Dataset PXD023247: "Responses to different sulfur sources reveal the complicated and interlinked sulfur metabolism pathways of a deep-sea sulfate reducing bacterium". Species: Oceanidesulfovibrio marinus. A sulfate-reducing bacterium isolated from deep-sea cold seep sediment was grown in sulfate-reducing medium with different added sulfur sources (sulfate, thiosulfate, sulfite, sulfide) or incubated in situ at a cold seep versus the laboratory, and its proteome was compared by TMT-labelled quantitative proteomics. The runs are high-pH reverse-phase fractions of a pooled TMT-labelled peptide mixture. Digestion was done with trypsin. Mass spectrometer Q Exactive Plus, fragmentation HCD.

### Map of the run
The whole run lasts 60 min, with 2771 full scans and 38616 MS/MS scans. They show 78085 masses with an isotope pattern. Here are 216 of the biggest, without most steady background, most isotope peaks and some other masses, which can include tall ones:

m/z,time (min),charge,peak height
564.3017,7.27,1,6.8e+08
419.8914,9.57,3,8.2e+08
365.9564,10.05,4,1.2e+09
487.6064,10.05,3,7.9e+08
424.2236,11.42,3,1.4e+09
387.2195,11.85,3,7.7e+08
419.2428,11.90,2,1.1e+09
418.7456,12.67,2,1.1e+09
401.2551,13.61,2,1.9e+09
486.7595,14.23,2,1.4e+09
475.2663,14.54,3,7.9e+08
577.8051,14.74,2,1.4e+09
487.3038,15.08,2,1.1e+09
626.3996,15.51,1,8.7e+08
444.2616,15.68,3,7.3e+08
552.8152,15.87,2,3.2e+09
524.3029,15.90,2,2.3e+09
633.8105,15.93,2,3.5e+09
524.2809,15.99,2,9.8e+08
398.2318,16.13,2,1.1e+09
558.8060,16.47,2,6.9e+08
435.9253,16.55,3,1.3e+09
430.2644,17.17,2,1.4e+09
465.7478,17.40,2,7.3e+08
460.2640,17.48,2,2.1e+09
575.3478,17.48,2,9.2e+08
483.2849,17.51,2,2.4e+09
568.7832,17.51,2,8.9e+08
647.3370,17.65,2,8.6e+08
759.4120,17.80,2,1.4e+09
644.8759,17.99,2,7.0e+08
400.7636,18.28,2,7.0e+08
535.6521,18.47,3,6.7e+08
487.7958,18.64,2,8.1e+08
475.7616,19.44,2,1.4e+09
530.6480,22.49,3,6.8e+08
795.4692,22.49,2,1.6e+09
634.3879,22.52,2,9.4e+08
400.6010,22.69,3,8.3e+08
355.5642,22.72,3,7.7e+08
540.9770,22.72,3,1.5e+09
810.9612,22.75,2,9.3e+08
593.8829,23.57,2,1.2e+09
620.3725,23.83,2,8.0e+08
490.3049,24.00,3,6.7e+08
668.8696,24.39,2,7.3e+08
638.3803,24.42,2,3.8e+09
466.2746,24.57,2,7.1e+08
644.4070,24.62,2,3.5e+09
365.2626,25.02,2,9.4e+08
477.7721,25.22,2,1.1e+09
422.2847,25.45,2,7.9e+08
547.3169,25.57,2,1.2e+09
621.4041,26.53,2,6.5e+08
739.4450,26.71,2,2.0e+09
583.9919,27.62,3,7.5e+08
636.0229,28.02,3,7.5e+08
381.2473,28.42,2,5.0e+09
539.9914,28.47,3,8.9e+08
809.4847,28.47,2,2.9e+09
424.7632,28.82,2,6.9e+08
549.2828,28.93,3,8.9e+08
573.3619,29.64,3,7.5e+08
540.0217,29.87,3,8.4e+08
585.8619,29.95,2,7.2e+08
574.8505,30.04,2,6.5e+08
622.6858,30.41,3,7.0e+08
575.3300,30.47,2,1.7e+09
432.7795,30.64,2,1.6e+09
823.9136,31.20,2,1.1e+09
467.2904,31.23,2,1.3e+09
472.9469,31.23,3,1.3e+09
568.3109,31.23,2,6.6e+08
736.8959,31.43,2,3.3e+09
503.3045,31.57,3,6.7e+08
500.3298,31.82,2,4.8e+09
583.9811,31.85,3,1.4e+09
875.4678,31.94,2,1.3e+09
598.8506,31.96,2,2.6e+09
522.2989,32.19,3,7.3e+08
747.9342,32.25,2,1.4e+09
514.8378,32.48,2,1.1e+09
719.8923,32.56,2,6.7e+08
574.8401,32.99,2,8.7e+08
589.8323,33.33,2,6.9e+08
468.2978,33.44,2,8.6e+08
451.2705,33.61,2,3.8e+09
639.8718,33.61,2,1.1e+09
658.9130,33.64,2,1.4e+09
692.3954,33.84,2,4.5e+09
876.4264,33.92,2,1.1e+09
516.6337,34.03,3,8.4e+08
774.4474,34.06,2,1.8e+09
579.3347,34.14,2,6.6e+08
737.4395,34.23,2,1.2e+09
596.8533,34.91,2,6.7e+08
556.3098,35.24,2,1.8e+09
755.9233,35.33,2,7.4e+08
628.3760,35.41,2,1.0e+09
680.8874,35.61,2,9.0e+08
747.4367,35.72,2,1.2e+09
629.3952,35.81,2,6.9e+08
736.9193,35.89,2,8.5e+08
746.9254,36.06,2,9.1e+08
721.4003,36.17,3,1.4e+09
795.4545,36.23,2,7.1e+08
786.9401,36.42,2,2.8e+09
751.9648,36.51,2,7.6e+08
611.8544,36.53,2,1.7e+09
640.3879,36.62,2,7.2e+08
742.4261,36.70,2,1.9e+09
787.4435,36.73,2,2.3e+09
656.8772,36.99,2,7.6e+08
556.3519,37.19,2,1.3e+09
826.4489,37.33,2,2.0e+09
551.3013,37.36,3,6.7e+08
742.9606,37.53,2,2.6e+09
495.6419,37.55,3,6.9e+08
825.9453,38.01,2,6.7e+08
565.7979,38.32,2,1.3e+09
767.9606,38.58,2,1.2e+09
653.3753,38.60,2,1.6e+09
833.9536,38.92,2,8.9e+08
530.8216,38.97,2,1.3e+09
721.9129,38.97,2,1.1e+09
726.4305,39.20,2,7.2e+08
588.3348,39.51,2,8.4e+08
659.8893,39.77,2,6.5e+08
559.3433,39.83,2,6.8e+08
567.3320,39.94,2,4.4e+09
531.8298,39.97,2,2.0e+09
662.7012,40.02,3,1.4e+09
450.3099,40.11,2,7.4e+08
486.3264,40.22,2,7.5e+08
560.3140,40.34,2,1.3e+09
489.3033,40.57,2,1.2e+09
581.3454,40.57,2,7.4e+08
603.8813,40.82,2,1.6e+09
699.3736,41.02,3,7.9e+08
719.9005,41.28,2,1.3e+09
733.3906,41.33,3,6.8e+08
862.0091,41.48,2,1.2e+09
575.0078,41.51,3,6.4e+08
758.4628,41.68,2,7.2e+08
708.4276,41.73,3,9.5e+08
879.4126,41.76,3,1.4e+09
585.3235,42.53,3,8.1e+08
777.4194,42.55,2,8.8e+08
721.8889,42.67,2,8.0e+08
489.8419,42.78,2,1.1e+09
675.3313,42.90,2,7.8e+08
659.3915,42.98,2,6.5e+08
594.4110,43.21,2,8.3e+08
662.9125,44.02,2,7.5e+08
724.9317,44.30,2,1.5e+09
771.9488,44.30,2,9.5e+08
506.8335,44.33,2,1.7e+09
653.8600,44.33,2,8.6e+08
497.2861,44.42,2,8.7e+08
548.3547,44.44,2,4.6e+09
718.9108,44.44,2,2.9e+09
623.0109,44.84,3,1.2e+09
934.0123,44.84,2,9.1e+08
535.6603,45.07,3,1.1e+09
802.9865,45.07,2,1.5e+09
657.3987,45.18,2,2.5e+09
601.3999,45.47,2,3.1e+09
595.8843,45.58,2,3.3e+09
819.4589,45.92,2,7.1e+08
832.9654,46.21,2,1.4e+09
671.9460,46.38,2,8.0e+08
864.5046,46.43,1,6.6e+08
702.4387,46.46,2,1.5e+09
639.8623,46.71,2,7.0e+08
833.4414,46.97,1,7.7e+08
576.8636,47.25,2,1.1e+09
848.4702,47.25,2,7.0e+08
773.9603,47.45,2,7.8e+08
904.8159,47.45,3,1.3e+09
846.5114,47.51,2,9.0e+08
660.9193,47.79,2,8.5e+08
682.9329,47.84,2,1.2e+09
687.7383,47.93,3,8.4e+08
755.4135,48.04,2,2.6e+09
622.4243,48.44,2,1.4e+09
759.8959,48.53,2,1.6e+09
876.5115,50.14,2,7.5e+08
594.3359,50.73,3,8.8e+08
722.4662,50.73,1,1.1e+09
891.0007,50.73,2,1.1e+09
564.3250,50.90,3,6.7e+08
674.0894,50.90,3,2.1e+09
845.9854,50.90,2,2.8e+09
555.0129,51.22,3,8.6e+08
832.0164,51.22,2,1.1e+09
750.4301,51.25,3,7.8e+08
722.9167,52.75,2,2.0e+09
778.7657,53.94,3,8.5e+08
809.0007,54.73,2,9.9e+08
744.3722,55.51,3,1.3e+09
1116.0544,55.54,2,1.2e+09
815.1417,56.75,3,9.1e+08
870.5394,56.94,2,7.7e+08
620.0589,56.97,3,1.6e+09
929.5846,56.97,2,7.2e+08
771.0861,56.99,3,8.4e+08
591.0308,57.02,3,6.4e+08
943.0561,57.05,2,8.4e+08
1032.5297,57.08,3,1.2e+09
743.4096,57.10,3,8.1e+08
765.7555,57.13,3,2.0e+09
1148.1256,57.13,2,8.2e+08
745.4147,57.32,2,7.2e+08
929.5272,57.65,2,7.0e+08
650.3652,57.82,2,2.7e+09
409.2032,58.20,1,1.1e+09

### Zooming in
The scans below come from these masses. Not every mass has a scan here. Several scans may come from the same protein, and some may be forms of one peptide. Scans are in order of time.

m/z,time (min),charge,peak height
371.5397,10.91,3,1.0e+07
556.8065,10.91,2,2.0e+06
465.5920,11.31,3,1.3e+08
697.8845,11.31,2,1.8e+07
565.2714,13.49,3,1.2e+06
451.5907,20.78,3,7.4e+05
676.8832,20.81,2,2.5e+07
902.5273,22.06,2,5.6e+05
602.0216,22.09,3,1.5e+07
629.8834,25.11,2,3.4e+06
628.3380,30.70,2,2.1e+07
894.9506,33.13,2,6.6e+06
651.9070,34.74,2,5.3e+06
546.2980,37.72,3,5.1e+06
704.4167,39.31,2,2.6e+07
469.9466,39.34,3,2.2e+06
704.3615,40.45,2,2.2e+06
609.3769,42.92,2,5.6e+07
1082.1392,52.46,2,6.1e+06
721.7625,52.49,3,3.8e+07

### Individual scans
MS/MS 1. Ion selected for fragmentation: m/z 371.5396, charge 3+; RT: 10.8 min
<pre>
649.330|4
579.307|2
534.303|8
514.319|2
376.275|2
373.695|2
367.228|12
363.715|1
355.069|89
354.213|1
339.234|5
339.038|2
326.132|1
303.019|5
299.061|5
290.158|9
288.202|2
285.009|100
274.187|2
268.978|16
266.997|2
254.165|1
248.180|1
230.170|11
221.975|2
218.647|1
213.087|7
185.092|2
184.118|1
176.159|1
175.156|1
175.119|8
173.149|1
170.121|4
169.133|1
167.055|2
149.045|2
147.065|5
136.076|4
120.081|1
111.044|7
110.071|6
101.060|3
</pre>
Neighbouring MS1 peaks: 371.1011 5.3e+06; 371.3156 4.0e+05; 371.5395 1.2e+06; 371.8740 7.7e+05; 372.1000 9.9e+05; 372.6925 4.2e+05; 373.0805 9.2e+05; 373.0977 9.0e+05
ID: [TMT6plex]-HPDYPVR
Confidence: high
Protein: Chorismate dehydratase (mqnA, A0ABX6NH79)
Fragment ions: 110.071 imm. H; 136.076 imm. Y; 175.119 y1; 184.118 b1^2; 230.170 whole tag; 274.187 y2; 290.158 b3^2; 339.234 a1; 354.213 y3-17; 367.228 b1; 373.695 y6^2; 534.303 y4; 579.307 b3; 649.330 y5

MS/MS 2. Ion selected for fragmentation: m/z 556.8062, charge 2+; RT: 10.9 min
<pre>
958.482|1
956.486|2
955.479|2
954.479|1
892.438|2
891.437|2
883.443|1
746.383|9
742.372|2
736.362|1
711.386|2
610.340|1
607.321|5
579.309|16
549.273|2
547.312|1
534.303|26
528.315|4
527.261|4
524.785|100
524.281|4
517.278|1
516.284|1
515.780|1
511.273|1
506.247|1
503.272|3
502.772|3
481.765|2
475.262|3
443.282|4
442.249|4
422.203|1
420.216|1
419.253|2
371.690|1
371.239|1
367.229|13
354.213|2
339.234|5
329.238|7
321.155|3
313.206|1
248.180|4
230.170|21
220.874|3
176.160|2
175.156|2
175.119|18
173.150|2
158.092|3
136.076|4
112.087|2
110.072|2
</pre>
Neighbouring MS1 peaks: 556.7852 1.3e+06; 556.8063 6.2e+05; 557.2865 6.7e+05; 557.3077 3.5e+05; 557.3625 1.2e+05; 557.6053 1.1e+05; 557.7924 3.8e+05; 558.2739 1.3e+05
The same neutral mass as scan 1, in a different charge state and at about the same time. The peaks in common include scan 1's b1, b3, y1 and y4.
ID: [TMT6plex]-HPDYPVR
Confidence: fairly high
Protein: Chorismate dehydratase (mqnA, A0ABX6NH79)
Fragment ions: 110.072 imm. H; 112.087 imm. R-17; 136.076 imm. Y; 158.092 y1-17; 175.119 y1; 230.170 whole tag; 339.234 a1; 354.213 y3-17; 367.229 b1; 371.239 y3; 371.690 b4^2; 420.216 b5^2; 517.278 y4-17; 534.303 y4; 579.309 b3; 742.372 b4; 746.383 y6

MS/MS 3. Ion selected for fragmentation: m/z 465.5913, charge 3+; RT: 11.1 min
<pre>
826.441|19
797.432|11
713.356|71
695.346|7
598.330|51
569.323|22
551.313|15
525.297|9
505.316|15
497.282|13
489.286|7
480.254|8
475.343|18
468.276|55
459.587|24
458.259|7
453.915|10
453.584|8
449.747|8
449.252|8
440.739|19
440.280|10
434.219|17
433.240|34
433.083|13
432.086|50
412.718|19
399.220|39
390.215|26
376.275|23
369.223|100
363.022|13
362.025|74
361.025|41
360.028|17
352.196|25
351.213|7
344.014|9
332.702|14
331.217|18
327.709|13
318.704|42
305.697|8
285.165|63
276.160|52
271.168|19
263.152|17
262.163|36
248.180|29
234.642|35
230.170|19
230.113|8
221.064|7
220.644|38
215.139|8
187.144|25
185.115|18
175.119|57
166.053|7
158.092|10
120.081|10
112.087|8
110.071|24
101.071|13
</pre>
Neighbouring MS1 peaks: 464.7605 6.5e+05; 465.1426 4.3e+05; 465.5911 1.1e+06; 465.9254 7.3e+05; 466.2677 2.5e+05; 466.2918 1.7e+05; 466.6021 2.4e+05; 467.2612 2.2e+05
ID: [TMT6plex]-THTLDTQPPR
Confidence: high
Protein: M23 family peptidase (DQK91_06930, A0A6P1ZIT5)
Fragment ions: 101.071 imm. Q; 110.071 imm. H; 112.087 imm. R-17; 158.092 y1-17; 175.119 y1; 185.115 y3^2; 187.144 int(TL-28); 215.139 int(TL); 230.113 int(TQ); 230.170 whole tag; 234.642 b2^2; 276.160 b3-18^2; 285.165 b3^2; 331.217 b1; 332.702 b4-18^2; 351.213 y3-18; 352.196 y3-17; 369.223 y3; 390.215 b5-18^2; 399.220 b5^2; 440.280 a2; 440.739 b6-18^2; 449.747 b6^2; 459.587 precursor-18^3; 468.276 b2; 480.254 y4-17; 497.282 y4; 551.313 b3-18; 569.323 b3; 598.330 y5; 695.346 y6-18; 713.356 y6; 797.432 b5; 826.441 y7

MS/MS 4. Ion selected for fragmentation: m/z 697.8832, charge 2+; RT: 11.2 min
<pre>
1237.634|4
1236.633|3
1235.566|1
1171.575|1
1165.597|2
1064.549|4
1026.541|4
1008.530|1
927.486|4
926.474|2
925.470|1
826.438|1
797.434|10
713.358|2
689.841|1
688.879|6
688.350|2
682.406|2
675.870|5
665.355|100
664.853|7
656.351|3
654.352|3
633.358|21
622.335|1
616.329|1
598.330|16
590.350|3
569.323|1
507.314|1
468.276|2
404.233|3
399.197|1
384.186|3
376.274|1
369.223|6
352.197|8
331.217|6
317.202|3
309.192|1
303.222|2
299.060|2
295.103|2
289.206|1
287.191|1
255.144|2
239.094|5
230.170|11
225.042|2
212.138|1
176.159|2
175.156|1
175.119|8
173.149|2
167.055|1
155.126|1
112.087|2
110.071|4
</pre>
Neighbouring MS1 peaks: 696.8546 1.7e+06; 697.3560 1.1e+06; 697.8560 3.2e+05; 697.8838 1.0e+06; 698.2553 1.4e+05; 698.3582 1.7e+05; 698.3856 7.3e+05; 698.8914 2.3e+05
The same neutral mass as scan 3, in a different charge state and at about the same time. Shared peaks include scan 3's b2, b3, b5, y1, y3, y5, y6 and y7.
ID: [TMT6plex]-THTLDTQPPR
Confidence: high
Protein: M23 family peptidase (DQK91_06930, A0A6P1ZIT5)
Fragment ions: 110.071 imm. H; 112.087 imm. R-17; 175.119 y1; 230.170 whole tag; 255.144 y2-17; 303.222 a1; 331.217 b1; 352.197 y3-17; 369.223 y3; 468.276 b2; 569.323 b3; 598.330 y5; 682.406 b4; 688.879 precursor-18^2; 713.358 y6; 797.434 b5; 826.438 y7; 927.486 y8; 1008.530 b7-18; 1026.541 b7; 1064.549 y9

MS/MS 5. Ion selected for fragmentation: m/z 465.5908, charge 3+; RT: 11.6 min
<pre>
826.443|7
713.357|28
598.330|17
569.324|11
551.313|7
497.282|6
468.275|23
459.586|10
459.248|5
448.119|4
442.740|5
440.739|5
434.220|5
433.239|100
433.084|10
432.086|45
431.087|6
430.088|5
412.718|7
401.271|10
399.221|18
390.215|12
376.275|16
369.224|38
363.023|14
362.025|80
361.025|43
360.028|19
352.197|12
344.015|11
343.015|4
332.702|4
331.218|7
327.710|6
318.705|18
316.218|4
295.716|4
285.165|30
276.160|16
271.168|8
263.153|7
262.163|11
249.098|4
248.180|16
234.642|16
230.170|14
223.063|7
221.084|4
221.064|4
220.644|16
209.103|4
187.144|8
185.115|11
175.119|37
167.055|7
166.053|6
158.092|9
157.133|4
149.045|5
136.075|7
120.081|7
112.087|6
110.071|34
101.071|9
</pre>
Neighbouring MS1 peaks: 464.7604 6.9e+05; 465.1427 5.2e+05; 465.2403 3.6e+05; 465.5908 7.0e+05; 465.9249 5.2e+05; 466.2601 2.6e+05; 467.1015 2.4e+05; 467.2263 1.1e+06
Same neutral mass as scan 4, at another charge and at about the same time. The peaks in common include that scan's b1, b2, b3, y1, y3, y5, y6 and y7.
ID: [TMT6plex]-THTLDTQPPR
Confidence: high
Protein: M23 family peptidase (DQK91_06930, A0A6P1ZIT5)
Fragment ions: 101.071 imm. Q; 110.071 imm. H; 112.087 imm. R-17; 158.092 y1-17; 175.119 y1; 185.115 y3^2; 230.170 whole tag; 234.642 b2^2; 276.160 b3-18^2; 285.165 b3^2; 331.218 b1; 332.702 b4-18^2; 352.197 y3-17; 369.224 y3; 390.215 b5-18^2; 399.221 b5^2; 440.739 b6-18^2; 459.586 precursor-18^3; 468.275 b2; 497.282 y4; 551.313 b3-18; 569.324 b3; 598.330 y5; 713.357 y6; 826.443 y7

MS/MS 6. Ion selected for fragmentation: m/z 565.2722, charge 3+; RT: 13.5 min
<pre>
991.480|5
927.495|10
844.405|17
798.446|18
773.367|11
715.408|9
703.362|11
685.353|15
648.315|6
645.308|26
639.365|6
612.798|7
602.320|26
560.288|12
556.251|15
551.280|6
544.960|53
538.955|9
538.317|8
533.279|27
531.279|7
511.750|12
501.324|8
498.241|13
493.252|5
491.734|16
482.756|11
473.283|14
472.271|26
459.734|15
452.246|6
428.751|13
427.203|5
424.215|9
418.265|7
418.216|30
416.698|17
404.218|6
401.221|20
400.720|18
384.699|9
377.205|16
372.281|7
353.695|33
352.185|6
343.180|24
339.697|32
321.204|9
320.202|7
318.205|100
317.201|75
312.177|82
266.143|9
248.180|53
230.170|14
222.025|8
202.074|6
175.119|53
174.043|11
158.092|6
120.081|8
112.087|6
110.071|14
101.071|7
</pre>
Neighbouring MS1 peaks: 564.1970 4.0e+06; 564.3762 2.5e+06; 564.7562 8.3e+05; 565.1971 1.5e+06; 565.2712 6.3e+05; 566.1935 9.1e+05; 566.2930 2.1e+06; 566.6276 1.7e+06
ID: [TMT6plex]-M[Oxidation]PGATM[Oxidation]AQFADHR
Confidence: high
Protein: M23 family peptidase (DQK91_06930, A0A6P1ZIT5)
Fragment ions: 101.071 imm. Q; 110.071 imm. H; 112.087 imm. R-17; 120.081 imm. F; 158.092 y1-17; 175.119 y1; 230.170 whole tag; 312.177 y2; 377.205 b1; 427.203 y3; 498.241 y4; 531.279 b3; 538.317 b4-64; 602.320 b4; 639.365 b5-64; 645.308 y5; 685.353 b5-18; 703.362 b5; 773.367 y6; 844.405 y7

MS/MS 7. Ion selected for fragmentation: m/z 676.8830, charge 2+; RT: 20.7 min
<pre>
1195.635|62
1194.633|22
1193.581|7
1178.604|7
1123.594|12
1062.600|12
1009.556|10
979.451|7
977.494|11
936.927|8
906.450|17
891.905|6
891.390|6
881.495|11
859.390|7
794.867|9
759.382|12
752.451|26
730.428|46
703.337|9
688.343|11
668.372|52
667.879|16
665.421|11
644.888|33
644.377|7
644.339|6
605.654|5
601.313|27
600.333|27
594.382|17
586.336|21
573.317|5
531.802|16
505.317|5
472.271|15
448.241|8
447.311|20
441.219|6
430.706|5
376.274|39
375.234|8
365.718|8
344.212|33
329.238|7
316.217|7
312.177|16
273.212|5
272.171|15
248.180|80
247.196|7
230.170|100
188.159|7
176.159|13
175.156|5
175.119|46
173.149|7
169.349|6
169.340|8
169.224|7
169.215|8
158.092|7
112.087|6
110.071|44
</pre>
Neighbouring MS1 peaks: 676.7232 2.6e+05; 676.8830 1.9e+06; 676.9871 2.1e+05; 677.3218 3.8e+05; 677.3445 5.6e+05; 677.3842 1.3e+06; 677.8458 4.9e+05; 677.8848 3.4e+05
ID: [TMT6plex]-NQESAFAK[TMT6plex]
Confidence: high
Protein: Uncharacterized protein (DQK91_00650, A0A6P1ZPL1)
Fragment ions: 230.170 whole tag; 316.217 a1; 344.212 b1; 376.274 y1; 447.311 y2; 472.271 b2; 573.317 a3; 594.382 y3; 601.313 b3; 665.421 y4; 667.879 precursor-18^2; 668.372 precursor-17^2; 688.343 b4; 752.451 y5; 759.382 b5; 881.495 y6; 906.450 b6; 977.494 b7; 1009.556 y7

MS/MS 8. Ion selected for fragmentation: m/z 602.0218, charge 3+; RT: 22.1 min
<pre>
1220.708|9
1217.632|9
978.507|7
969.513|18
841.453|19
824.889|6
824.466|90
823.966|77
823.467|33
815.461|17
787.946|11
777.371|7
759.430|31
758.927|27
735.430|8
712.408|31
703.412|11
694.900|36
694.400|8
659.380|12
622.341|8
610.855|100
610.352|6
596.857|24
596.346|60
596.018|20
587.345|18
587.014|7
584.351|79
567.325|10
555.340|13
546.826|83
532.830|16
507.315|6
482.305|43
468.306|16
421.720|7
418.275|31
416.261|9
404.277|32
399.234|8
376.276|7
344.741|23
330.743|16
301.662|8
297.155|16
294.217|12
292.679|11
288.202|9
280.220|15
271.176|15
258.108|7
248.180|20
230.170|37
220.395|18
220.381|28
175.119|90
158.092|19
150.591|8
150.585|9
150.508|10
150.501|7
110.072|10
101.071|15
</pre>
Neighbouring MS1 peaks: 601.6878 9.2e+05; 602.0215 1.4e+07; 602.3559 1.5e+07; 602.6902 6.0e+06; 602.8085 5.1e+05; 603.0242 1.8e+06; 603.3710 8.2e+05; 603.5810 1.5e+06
ID: [TMT6plex]-K[TMT6plex]TFQEQPAQLR
Confidence: high
Protein: Chorismate dehydratase (mqnA, A0ABX6NH79)
Fragment ions: 101.071 imm. Q; 158.092 y1-17; 175.119 y1; 230.170 whole tag; 258.108 int(QE); 271.176 y2-17; 288.202 y2; 292.679 y5^2; 294.217 b1^2; 297.155 int(QPA); 344.741 b2^2; 399.234 y3-17; 416.261 y3; 418.275 b3^2; 482.305 b4^2; 546.826 b5^2; 567.325 y5-17; 584.351 y5; 596.018 precursor-18^3; 596.346 precursor-17^3; 610.855 b6^2; 659.380 b7^2; 694.900 b8^2; 712.408 y6; 758.927 b9^2; 759.430 b9^2 13C; 841.453 y7; 969.513 y8; 1217.632 y10; 1220.708 b6

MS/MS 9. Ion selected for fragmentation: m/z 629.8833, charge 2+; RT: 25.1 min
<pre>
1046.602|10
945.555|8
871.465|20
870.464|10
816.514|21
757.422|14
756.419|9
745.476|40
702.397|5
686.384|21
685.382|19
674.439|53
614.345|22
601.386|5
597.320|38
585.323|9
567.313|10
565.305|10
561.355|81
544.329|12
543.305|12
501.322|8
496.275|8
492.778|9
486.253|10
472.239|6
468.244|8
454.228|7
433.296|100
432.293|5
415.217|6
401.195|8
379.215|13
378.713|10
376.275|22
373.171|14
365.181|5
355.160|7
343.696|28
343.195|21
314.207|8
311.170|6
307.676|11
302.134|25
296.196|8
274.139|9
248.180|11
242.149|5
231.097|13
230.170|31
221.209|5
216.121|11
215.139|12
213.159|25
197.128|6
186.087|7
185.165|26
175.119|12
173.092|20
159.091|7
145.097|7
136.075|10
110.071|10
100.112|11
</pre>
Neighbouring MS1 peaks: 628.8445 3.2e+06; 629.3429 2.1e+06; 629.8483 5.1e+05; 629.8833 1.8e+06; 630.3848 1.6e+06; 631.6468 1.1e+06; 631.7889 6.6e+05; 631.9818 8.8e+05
ID: none found

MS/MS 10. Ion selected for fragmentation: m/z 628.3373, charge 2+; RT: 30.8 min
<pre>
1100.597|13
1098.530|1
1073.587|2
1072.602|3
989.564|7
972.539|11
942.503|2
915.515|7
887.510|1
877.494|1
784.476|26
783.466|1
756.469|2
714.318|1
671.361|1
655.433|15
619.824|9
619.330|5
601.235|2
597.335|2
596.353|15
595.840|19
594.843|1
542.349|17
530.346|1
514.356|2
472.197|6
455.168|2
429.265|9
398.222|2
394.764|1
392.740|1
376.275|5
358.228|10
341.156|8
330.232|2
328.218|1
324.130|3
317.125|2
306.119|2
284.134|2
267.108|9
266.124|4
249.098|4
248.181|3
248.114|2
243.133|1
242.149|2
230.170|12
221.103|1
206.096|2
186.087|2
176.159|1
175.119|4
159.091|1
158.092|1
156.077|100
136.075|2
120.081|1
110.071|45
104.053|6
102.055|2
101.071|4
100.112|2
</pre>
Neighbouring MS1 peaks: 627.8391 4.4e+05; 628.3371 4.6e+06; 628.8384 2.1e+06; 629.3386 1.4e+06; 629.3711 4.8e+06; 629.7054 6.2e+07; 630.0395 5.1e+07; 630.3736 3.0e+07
ID: [TMT6plex]-QALLEMGQH
Confidence: high
Protein: M23 family peptidase (DQK91_06930, A0A6P1ZIT5)
Fragment ions: 101.071 imm. Q; 102.055 imm. E; 104.053 imm. M; 110.071 imm. H; 156.077 y1; 158.092 int(GQ-28); 186.087 int(GQ); 230.170 whole tag; 243.133 int(LE); 266.124 y2-18; 267.108 y2-17; 284.134 y2; 317.125 int(MGQ); 324.130 y3-17; 330.232 a1; 341.156 y3; 358.228 b1; 429.265 b2; 455.168 y4-17; 472.197 y4; 514.356 a3; 542.349 b3; 601.235 y5; 619.330 precursor-18^2; 619.824 precursor-17^2; 655.433 b4; 714.318 y6; 784.476 b5; 915.515 b6; 972.539 b7; 1072.602 a8; 1100.597 b8

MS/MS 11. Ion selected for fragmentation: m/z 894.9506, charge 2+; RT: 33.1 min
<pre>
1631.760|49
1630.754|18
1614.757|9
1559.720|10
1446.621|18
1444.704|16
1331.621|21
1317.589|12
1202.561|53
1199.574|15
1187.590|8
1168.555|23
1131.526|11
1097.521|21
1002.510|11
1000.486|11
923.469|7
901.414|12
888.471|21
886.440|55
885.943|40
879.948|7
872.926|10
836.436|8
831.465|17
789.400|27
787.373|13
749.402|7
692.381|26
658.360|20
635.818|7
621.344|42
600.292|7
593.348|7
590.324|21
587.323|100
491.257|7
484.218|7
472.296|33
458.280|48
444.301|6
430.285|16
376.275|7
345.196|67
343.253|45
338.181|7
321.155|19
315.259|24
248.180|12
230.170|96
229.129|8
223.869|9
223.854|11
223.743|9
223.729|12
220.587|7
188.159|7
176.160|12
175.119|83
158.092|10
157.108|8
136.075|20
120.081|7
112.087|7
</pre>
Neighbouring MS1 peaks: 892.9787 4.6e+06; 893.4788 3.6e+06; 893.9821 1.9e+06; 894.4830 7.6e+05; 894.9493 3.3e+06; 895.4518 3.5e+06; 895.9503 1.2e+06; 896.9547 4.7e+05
ID: [TMT6plex]-DLYAGSSFEVSSAAR
Confidence: high
Protein: Uncharacterized protein (DQK91_00650, A0A6P1ZPL1)
Fragment ions: 112.087 imm. R-17; 120.081 imm. F; 136.075 imm. Y; 157.108 y1-18; 158.092 y1-17; 175.119 y1; 229.129 y2-17; 230.170 whole tag; 345.196 b1; 430.285 a2; 458.280 b2; 491.257 y5; 590.324 y6; 593.348 a3; 621.344 b3; 692.381 b4; 749.402 b5; 836.436 b6; 885.943 precursor-18^2; 886.440 precursor-17^2; 923.469 b7; 1097.521 y11; 1168.555 y12; 1199.574 b9; 1331.621 y13; 1444.704 y14
Likely also present: [TMT6plex]-LEDAMVNGQTYYR, charge 2, m/z 894.94; its peaks: 338.181 y2; 472.296 b2; 587.323 b3; 658.360 b4; 787.373 y6; 789.400 b5; 888.471 b6; 901.414 y7; 1000.486 y8; 1002.510 b7; 1131.526 y9; 1187.590 b9; 1202.561 y10; 1317.589 y11; 1446.621 y12; 1614.757 b12

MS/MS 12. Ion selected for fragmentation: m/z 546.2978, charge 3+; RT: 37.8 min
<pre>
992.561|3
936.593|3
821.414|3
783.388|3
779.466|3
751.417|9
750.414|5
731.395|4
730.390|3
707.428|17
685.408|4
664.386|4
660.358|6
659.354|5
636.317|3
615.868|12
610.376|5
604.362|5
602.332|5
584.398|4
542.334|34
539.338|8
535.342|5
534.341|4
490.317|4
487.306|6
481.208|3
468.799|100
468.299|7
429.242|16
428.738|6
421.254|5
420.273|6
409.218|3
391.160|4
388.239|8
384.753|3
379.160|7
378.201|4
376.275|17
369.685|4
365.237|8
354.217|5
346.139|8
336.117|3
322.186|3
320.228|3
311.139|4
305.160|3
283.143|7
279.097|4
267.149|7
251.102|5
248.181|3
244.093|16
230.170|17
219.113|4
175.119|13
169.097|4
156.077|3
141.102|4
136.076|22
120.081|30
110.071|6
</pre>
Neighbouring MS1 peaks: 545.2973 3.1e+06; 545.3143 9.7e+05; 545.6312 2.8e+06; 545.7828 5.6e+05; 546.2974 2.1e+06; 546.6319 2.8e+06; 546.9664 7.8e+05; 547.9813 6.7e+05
ID: [TMT6plex]-AGDYFFPAYK[TMT6plex]
Confidence: high
Protein: M23 family peptidase (DQK91_06930, A0A6P1ZIT5)
Fragment ions: 120.081 imm. F; 136.076 imm. Y; 230.170 whole tag; 336.117 int(GDY); 354.217 y4^2; 376.275 y1; 539.338 y2; 610.376 y3; 636.317 b4; 707.428 y4; 783.388 b5

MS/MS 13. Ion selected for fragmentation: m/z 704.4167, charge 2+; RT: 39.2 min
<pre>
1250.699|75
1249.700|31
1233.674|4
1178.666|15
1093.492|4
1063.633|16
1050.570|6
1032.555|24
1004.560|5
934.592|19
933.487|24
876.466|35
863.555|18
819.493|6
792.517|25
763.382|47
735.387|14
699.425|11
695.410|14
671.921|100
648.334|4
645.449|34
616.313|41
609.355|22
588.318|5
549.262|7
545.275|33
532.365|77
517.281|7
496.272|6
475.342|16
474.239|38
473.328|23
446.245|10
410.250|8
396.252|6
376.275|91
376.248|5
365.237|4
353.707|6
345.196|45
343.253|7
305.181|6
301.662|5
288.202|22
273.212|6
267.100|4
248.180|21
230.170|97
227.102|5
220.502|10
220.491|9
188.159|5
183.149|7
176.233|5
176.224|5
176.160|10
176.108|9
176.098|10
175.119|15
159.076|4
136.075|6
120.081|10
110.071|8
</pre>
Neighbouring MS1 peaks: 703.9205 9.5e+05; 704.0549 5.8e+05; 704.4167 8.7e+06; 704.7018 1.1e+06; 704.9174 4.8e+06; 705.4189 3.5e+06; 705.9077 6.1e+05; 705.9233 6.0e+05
ID: [TMT6plex]-DEAAFLGVK[TMT6plex]
Confidence: high
Protein: Uncharacterized protein (DQK91_00650, A0A6P1ZPL1)
Fragment ions: 120.081 imm. F; 230.170 whole tag; 345.196 b1; 376.275 y1; 446.245 a2; 474.239 b2; 475.342 y2; 517.281 a3; 532.365 y3; 545.275 b3; 588.318 a4; 616.313 b4; 645.449 y4; 695.410 precursor-18^2; 735.387 a5; 763.382 b5; 792.517 y5; 863.555 y6; 876.466 b6; 933.487 b7; 934.592 y7; 1004.560 a8; 1032.555 b8; 1063.633 y8

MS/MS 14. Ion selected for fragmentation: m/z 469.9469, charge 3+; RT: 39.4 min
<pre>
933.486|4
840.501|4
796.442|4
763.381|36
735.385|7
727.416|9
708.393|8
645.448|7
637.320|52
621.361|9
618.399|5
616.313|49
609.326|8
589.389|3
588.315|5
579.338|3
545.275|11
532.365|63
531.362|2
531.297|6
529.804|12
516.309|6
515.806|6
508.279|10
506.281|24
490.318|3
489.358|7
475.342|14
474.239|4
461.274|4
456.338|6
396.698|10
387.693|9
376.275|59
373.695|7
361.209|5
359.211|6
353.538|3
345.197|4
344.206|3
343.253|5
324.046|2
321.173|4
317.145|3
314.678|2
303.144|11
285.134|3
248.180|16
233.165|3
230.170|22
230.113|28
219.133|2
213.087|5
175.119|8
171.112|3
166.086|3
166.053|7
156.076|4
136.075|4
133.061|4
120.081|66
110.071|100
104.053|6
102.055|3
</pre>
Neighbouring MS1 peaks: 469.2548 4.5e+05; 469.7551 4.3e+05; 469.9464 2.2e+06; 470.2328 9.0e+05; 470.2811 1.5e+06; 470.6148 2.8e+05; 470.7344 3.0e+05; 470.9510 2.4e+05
The same neutral mass as scan 13, in a different charge state and at about the same time. The peaks in common include that scan's b3, b4, b5, b7, y1, y2, y3 and y4.
ID: [TMT6plex]-DEAAFLGVK[TMT6plex]
Confidence: high
Protein: Uncharacterized protein (DQK91_00650, A0A6P1ZPL1)
Fragment ions: 102.055 imm. E; 120.081 imm. F; 230.170 whole tag; 345.197 b1; 376.275 y1; 474.239 b2; 475.342 y2; 532.365 y3; 545.275 b3; 588.315 a4; 616.313 b4; 645.448 y4; 735.385 a5; 763.381 b5; 933.486 b7

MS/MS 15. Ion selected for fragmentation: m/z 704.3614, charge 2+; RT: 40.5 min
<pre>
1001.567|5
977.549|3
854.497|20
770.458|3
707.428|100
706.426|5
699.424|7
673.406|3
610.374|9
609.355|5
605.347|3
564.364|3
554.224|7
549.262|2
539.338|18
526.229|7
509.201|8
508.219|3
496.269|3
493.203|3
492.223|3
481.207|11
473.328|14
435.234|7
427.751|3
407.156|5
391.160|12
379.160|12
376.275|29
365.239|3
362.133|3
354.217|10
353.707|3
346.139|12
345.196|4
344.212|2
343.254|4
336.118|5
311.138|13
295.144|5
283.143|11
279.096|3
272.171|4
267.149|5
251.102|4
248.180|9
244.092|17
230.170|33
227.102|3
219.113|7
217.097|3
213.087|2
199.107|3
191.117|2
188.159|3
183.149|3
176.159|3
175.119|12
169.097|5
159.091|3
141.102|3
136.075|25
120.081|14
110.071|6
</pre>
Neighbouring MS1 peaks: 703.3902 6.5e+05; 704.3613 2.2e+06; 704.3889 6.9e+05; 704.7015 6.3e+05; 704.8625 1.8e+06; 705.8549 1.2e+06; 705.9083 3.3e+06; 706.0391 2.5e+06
Compared with scan 12, this peptide measures about 229.16 Da lighter. The peaks in common include scan 12's y1, y2, y3 and y4. Shifted by that mass: that scan's b4 to 407.156, b5 to 554.224.
ID: AGDYFFPAYK[TMT6plex]
Confidence: high
Protein: M23 family peptidase (DQK91_06930, A0A6P1ZIT5)
Fragment ions: 120.081 imm. F; 136.075 imm. Y; 141.102 int(PA-28); 169.097 int(PA); 230.170 whole tag; 244.092 b3; 251.102 int(DY-28); 267.149 int(FF-28); 279.096 int(DY); 283.143 int(YF-28); 295.144 int(FF); 311.138 int(YF); 336.118 int(GDY); 376.275 y1; 379.160 a4; 407.156 b4; 427.751 y5^2; 526.229 a5; 539.338 y2; 554.224 b5; 610.374 y3; 707.428 y4; 854.497 y5; 1001.567 y6

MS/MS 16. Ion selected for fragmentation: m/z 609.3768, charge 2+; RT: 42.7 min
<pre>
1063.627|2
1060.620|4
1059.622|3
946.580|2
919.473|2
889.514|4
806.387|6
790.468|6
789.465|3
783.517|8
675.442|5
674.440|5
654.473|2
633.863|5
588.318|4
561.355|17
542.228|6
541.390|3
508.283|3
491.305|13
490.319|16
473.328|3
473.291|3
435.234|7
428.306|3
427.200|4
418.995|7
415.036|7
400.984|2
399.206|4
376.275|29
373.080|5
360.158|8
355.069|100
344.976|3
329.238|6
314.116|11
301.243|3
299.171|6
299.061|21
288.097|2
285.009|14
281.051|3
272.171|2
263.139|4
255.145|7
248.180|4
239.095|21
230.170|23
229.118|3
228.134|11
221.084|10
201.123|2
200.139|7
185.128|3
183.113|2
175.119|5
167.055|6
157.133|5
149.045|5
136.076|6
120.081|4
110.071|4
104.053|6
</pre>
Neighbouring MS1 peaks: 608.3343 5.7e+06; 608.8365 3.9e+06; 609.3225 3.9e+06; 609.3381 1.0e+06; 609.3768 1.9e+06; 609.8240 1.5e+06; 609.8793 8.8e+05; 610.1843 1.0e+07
ID: [TMT6plex]-VVLLEYPR
Confidence: fairly high
Protein: DUF502 domain-containing protein (DQK91_04355, A0A6P1ZJY6)
Fragment ions: 136.076 imm. Y; 175.119 y1; 230.170 whole tag; 255.145 y2-17; 272.171 y2; 301.243 a1; 329.238 b1; 428.306 b2; 435.234 y3; 541.390 b3; 654.473 b4; 783.517 b5; 889.514 y7; 946.580 b6

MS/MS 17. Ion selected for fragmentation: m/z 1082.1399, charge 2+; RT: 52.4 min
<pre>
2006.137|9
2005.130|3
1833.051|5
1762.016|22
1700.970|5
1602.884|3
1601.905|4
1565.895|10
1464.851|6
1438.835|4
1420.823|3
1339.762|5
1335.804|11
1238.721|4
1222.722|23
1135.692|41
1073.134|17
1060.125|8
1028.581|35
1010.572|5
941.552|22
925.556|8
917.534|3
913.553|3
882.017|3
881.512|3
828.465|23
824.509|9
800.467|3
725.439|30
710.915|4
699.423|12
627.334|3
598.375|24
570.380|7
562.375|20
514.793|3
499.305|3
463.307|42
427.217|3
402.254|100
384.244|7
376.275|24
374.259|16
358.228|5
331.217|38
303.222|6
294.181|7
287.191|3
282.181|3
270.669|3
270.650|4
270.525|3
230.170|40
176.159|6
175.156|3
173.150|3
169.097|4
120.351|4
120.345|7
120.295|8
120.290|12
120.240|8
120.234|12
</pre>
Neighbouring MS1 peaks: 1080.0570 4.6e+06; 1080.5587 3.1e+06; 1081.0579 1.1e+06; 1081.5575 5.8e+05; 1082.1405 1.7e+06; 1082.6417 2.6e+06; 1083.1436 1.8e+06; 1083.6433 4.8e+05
ID: [TMT6plex]-TAPVTELSPLTVYVSK[TMT6plex]
Confidence: high
Protein: M23 family peptidase (DQK91_06930, A0A6P1ZIT5)
Fragment ions: 169.097 int(AP); 230.170 whole tag; 303.222 a1; 331.217 b1; 374.259 a2; 376.275 y1; 384.244 b2-18; 402.254 b2; 427.217 int(PVTE); 463.307 y2; 499.305 b3; 562.375 y3; 570.380 a4; 598.375 b4; 627.334 int(PVTELS); 699.423 b5; 725.439 y4; 800.467 a6; 824.509 y5; 828.465 b6; 881.512 y14^2; 882.017 y14^2 13C; 913.553 a7; 925.556 y6; 941.552 b7; 1010.572 b8-18; 1028.581 b8; 1073.134 precursor-18^2; 1135.692 y8; 1222.722 y9; 1238.721 b10; 1335.804 y10; 1339.762 b11; 1420.823 b12-18; 1438.835 b12; 1464.851 y11; 1565.895 y12; 1601.905 b13; 1700.970 b14; 1762.016 y14; 1833.051 y15

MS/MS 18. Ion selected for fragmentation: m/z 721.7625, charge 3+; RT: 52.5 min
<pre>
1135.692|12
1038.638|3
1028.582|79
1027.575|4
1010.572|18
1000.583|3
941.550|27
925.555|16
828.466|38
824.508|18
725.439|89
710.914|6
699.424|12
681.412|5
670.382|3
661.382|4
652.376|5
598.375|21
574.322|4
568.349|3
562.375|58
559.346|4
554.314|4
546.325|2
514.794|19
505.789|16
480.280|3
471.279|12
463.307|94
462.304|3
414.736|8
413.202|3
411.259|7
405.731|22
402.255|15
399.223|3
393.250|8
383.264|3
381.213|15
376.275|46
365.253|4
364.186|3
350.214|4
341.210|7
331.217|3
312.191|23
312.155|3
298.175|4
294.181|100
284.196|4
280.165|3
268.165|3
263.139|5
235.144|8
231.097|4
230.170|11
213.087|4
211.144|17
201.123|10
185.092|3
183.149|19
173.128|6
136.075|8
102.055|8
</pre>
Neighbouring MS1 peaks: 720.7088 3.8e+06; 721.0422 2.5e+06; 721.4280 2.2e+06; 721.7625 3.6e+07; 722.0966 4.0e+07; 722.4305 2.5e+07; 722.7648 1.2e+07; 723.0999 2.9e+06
Same neutral mass as scan 17, in a different charge state and at about the same time. The peaks in common include that scan's b8, y1, y2, y3, y4, y5, y6 and y8.
ID: [TMT6plex]-TAPVTELSPLTVYVSK[TMT6plex]
Confidence: high
Protein: M23 family peptidase (DQK91_06930, A0A6P1ZIT5)
Fragment ions: 102.055 imm. E; 136.075 imm. Y; 173.128 int(VT-28); 183.149 int(PL-28); 185.092 int(SP); 201.123 int(VT); 211.144 int(PL); 213.087 int(TE-18); 230.170 whole tag; 231.097 int(TE); 235.144 int(VY-28); 263.139 int(VY); 268.165 int(APV); 280.165 int(PVT-18); 294.181 int(PLT-18); 298.175 int(PVT); 312.191 int(PLT); 331.217 b1; 364.186 int(TVY); 376.275 y1; 399.223 int(SPLT); 402.255 b2; 411.259 int(LSPL); 463.307 y2; 559.346 y8-18^2; 562.375 y3; 568.349 y8^2; 574.322 int(PLTVY); 598.375 b4; 681.412 b5-18; 699.424 b5; 725.439 y4; 824.508 y5; 828.466 b6; 925.555 y6; 941.550 b7; 1000.583 a8; 1010.572 b8-18; 1028.582 b8; 1038.638 y7; 1135.692 y8

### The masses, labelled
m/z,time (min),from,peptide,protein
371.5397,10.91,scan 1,[TMT6plex]-HPDYPVR,mqnA
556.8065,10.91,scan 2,[TMT6plex]-HPDYPVR,mqnA
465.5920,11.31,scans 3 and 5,[TMT6plex]-THTLDTQPPR,M23 family peptidase (A0A6P1ZIT5)
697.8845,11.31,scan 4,[TMT6plex]-THTLDTQPPR,M23 family peptidase (A0A6P1ZIT5)
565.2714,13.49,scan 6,[TMT6plex]-M[Oxidation]PGATM[Oxidation]AQFADHR,M23 family peptidase (A0A6P1ZIT5)
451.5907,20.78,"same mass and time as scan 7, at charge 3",[TMT6plex]-NQESAFAK[TMT6plex],Uncharacterized protein (A0A6P1ZPL1)
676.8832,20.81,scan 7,[TMT6plex]-NQESAFAK[TMT6plex],Uncharacterized protein (A0A6P1ZPL1)
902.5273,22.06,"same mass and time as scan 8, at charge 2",[TMT6plex]-K[TMT6plex]TFQEQPAQLR,mqnA
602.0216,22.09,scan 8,[TMT6plex]-K[TMT6plex]TFQEQPAQLR,mqnA
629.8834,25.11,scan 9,not assigned,-
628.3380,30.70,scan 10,[TMT6plex]-QALLEMGQH,M23 family peptidase (A0A6P1ZIT5)
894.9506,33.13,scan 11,[TMT6plex]-DLYAGSSFEVSSAAR,Uncharacterized protein (A0A6P1ZPL1)
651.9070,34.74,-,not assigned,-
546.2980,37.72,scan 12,[TMT6plex]-AGDYFFPAYK[TMT6plex],M23 family peptidase (A0A6P1ZIT5)
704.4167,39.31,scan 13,[TMT6plex]-DEAAFLGVK[TMT6plex],Uncharacterized protein (A0A6P1ZPL1)
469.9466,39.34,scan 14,[TMT6plex]-DEAAFLGVK[TMT6plex],Uncharacterized protein (A0A6P1ZPL1)
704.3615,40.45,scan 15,AGDYFFPAYK[TMT6plex],M23 family peptidase (A0A6P1ZIT5)
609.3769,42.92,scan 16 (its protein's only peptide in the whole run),[TMT6plex]-VVLLEYPR,DUF502 domain-containing protein (A0A6P1ZJY6) (rests on one peptide)
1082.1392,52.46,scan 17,[TMT6plex]-TAPVTELSPLTVYVSK[TMT6plex],M23 family peptidase (A0A6P1ZIT5)
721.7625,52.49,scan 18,[TMT6plex]-TAPVTELSPLTVYVSK[TMT6plex],M23 family peptidase (A0A6P1ZIT5)

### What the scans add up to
- Scans 1, 2 and 8: 2 peptides of Chorismate dehydratase (mqnA, A0ABX6NH79). These scans cover residues 171-177 and 202-212 of its 290 residues.
- Scans 3, 4, 5, 6, 10, 12, 15, 17 and 18: 5 peptides of M23 family peptidase (DQK91_06930, A0A6P1ZIT5). These scans cover residues 50-65, 149-158, 191-200, 294-302 and 316-328 of its 463 residues.
- Scans 7, 11, 13 and 14: 3 peptides of Uncharacterized protein (DQK91_00650, A0A6P1ZPL1). These scans cover residues 198-206, 214-228 and 539-546 of its 685 residues.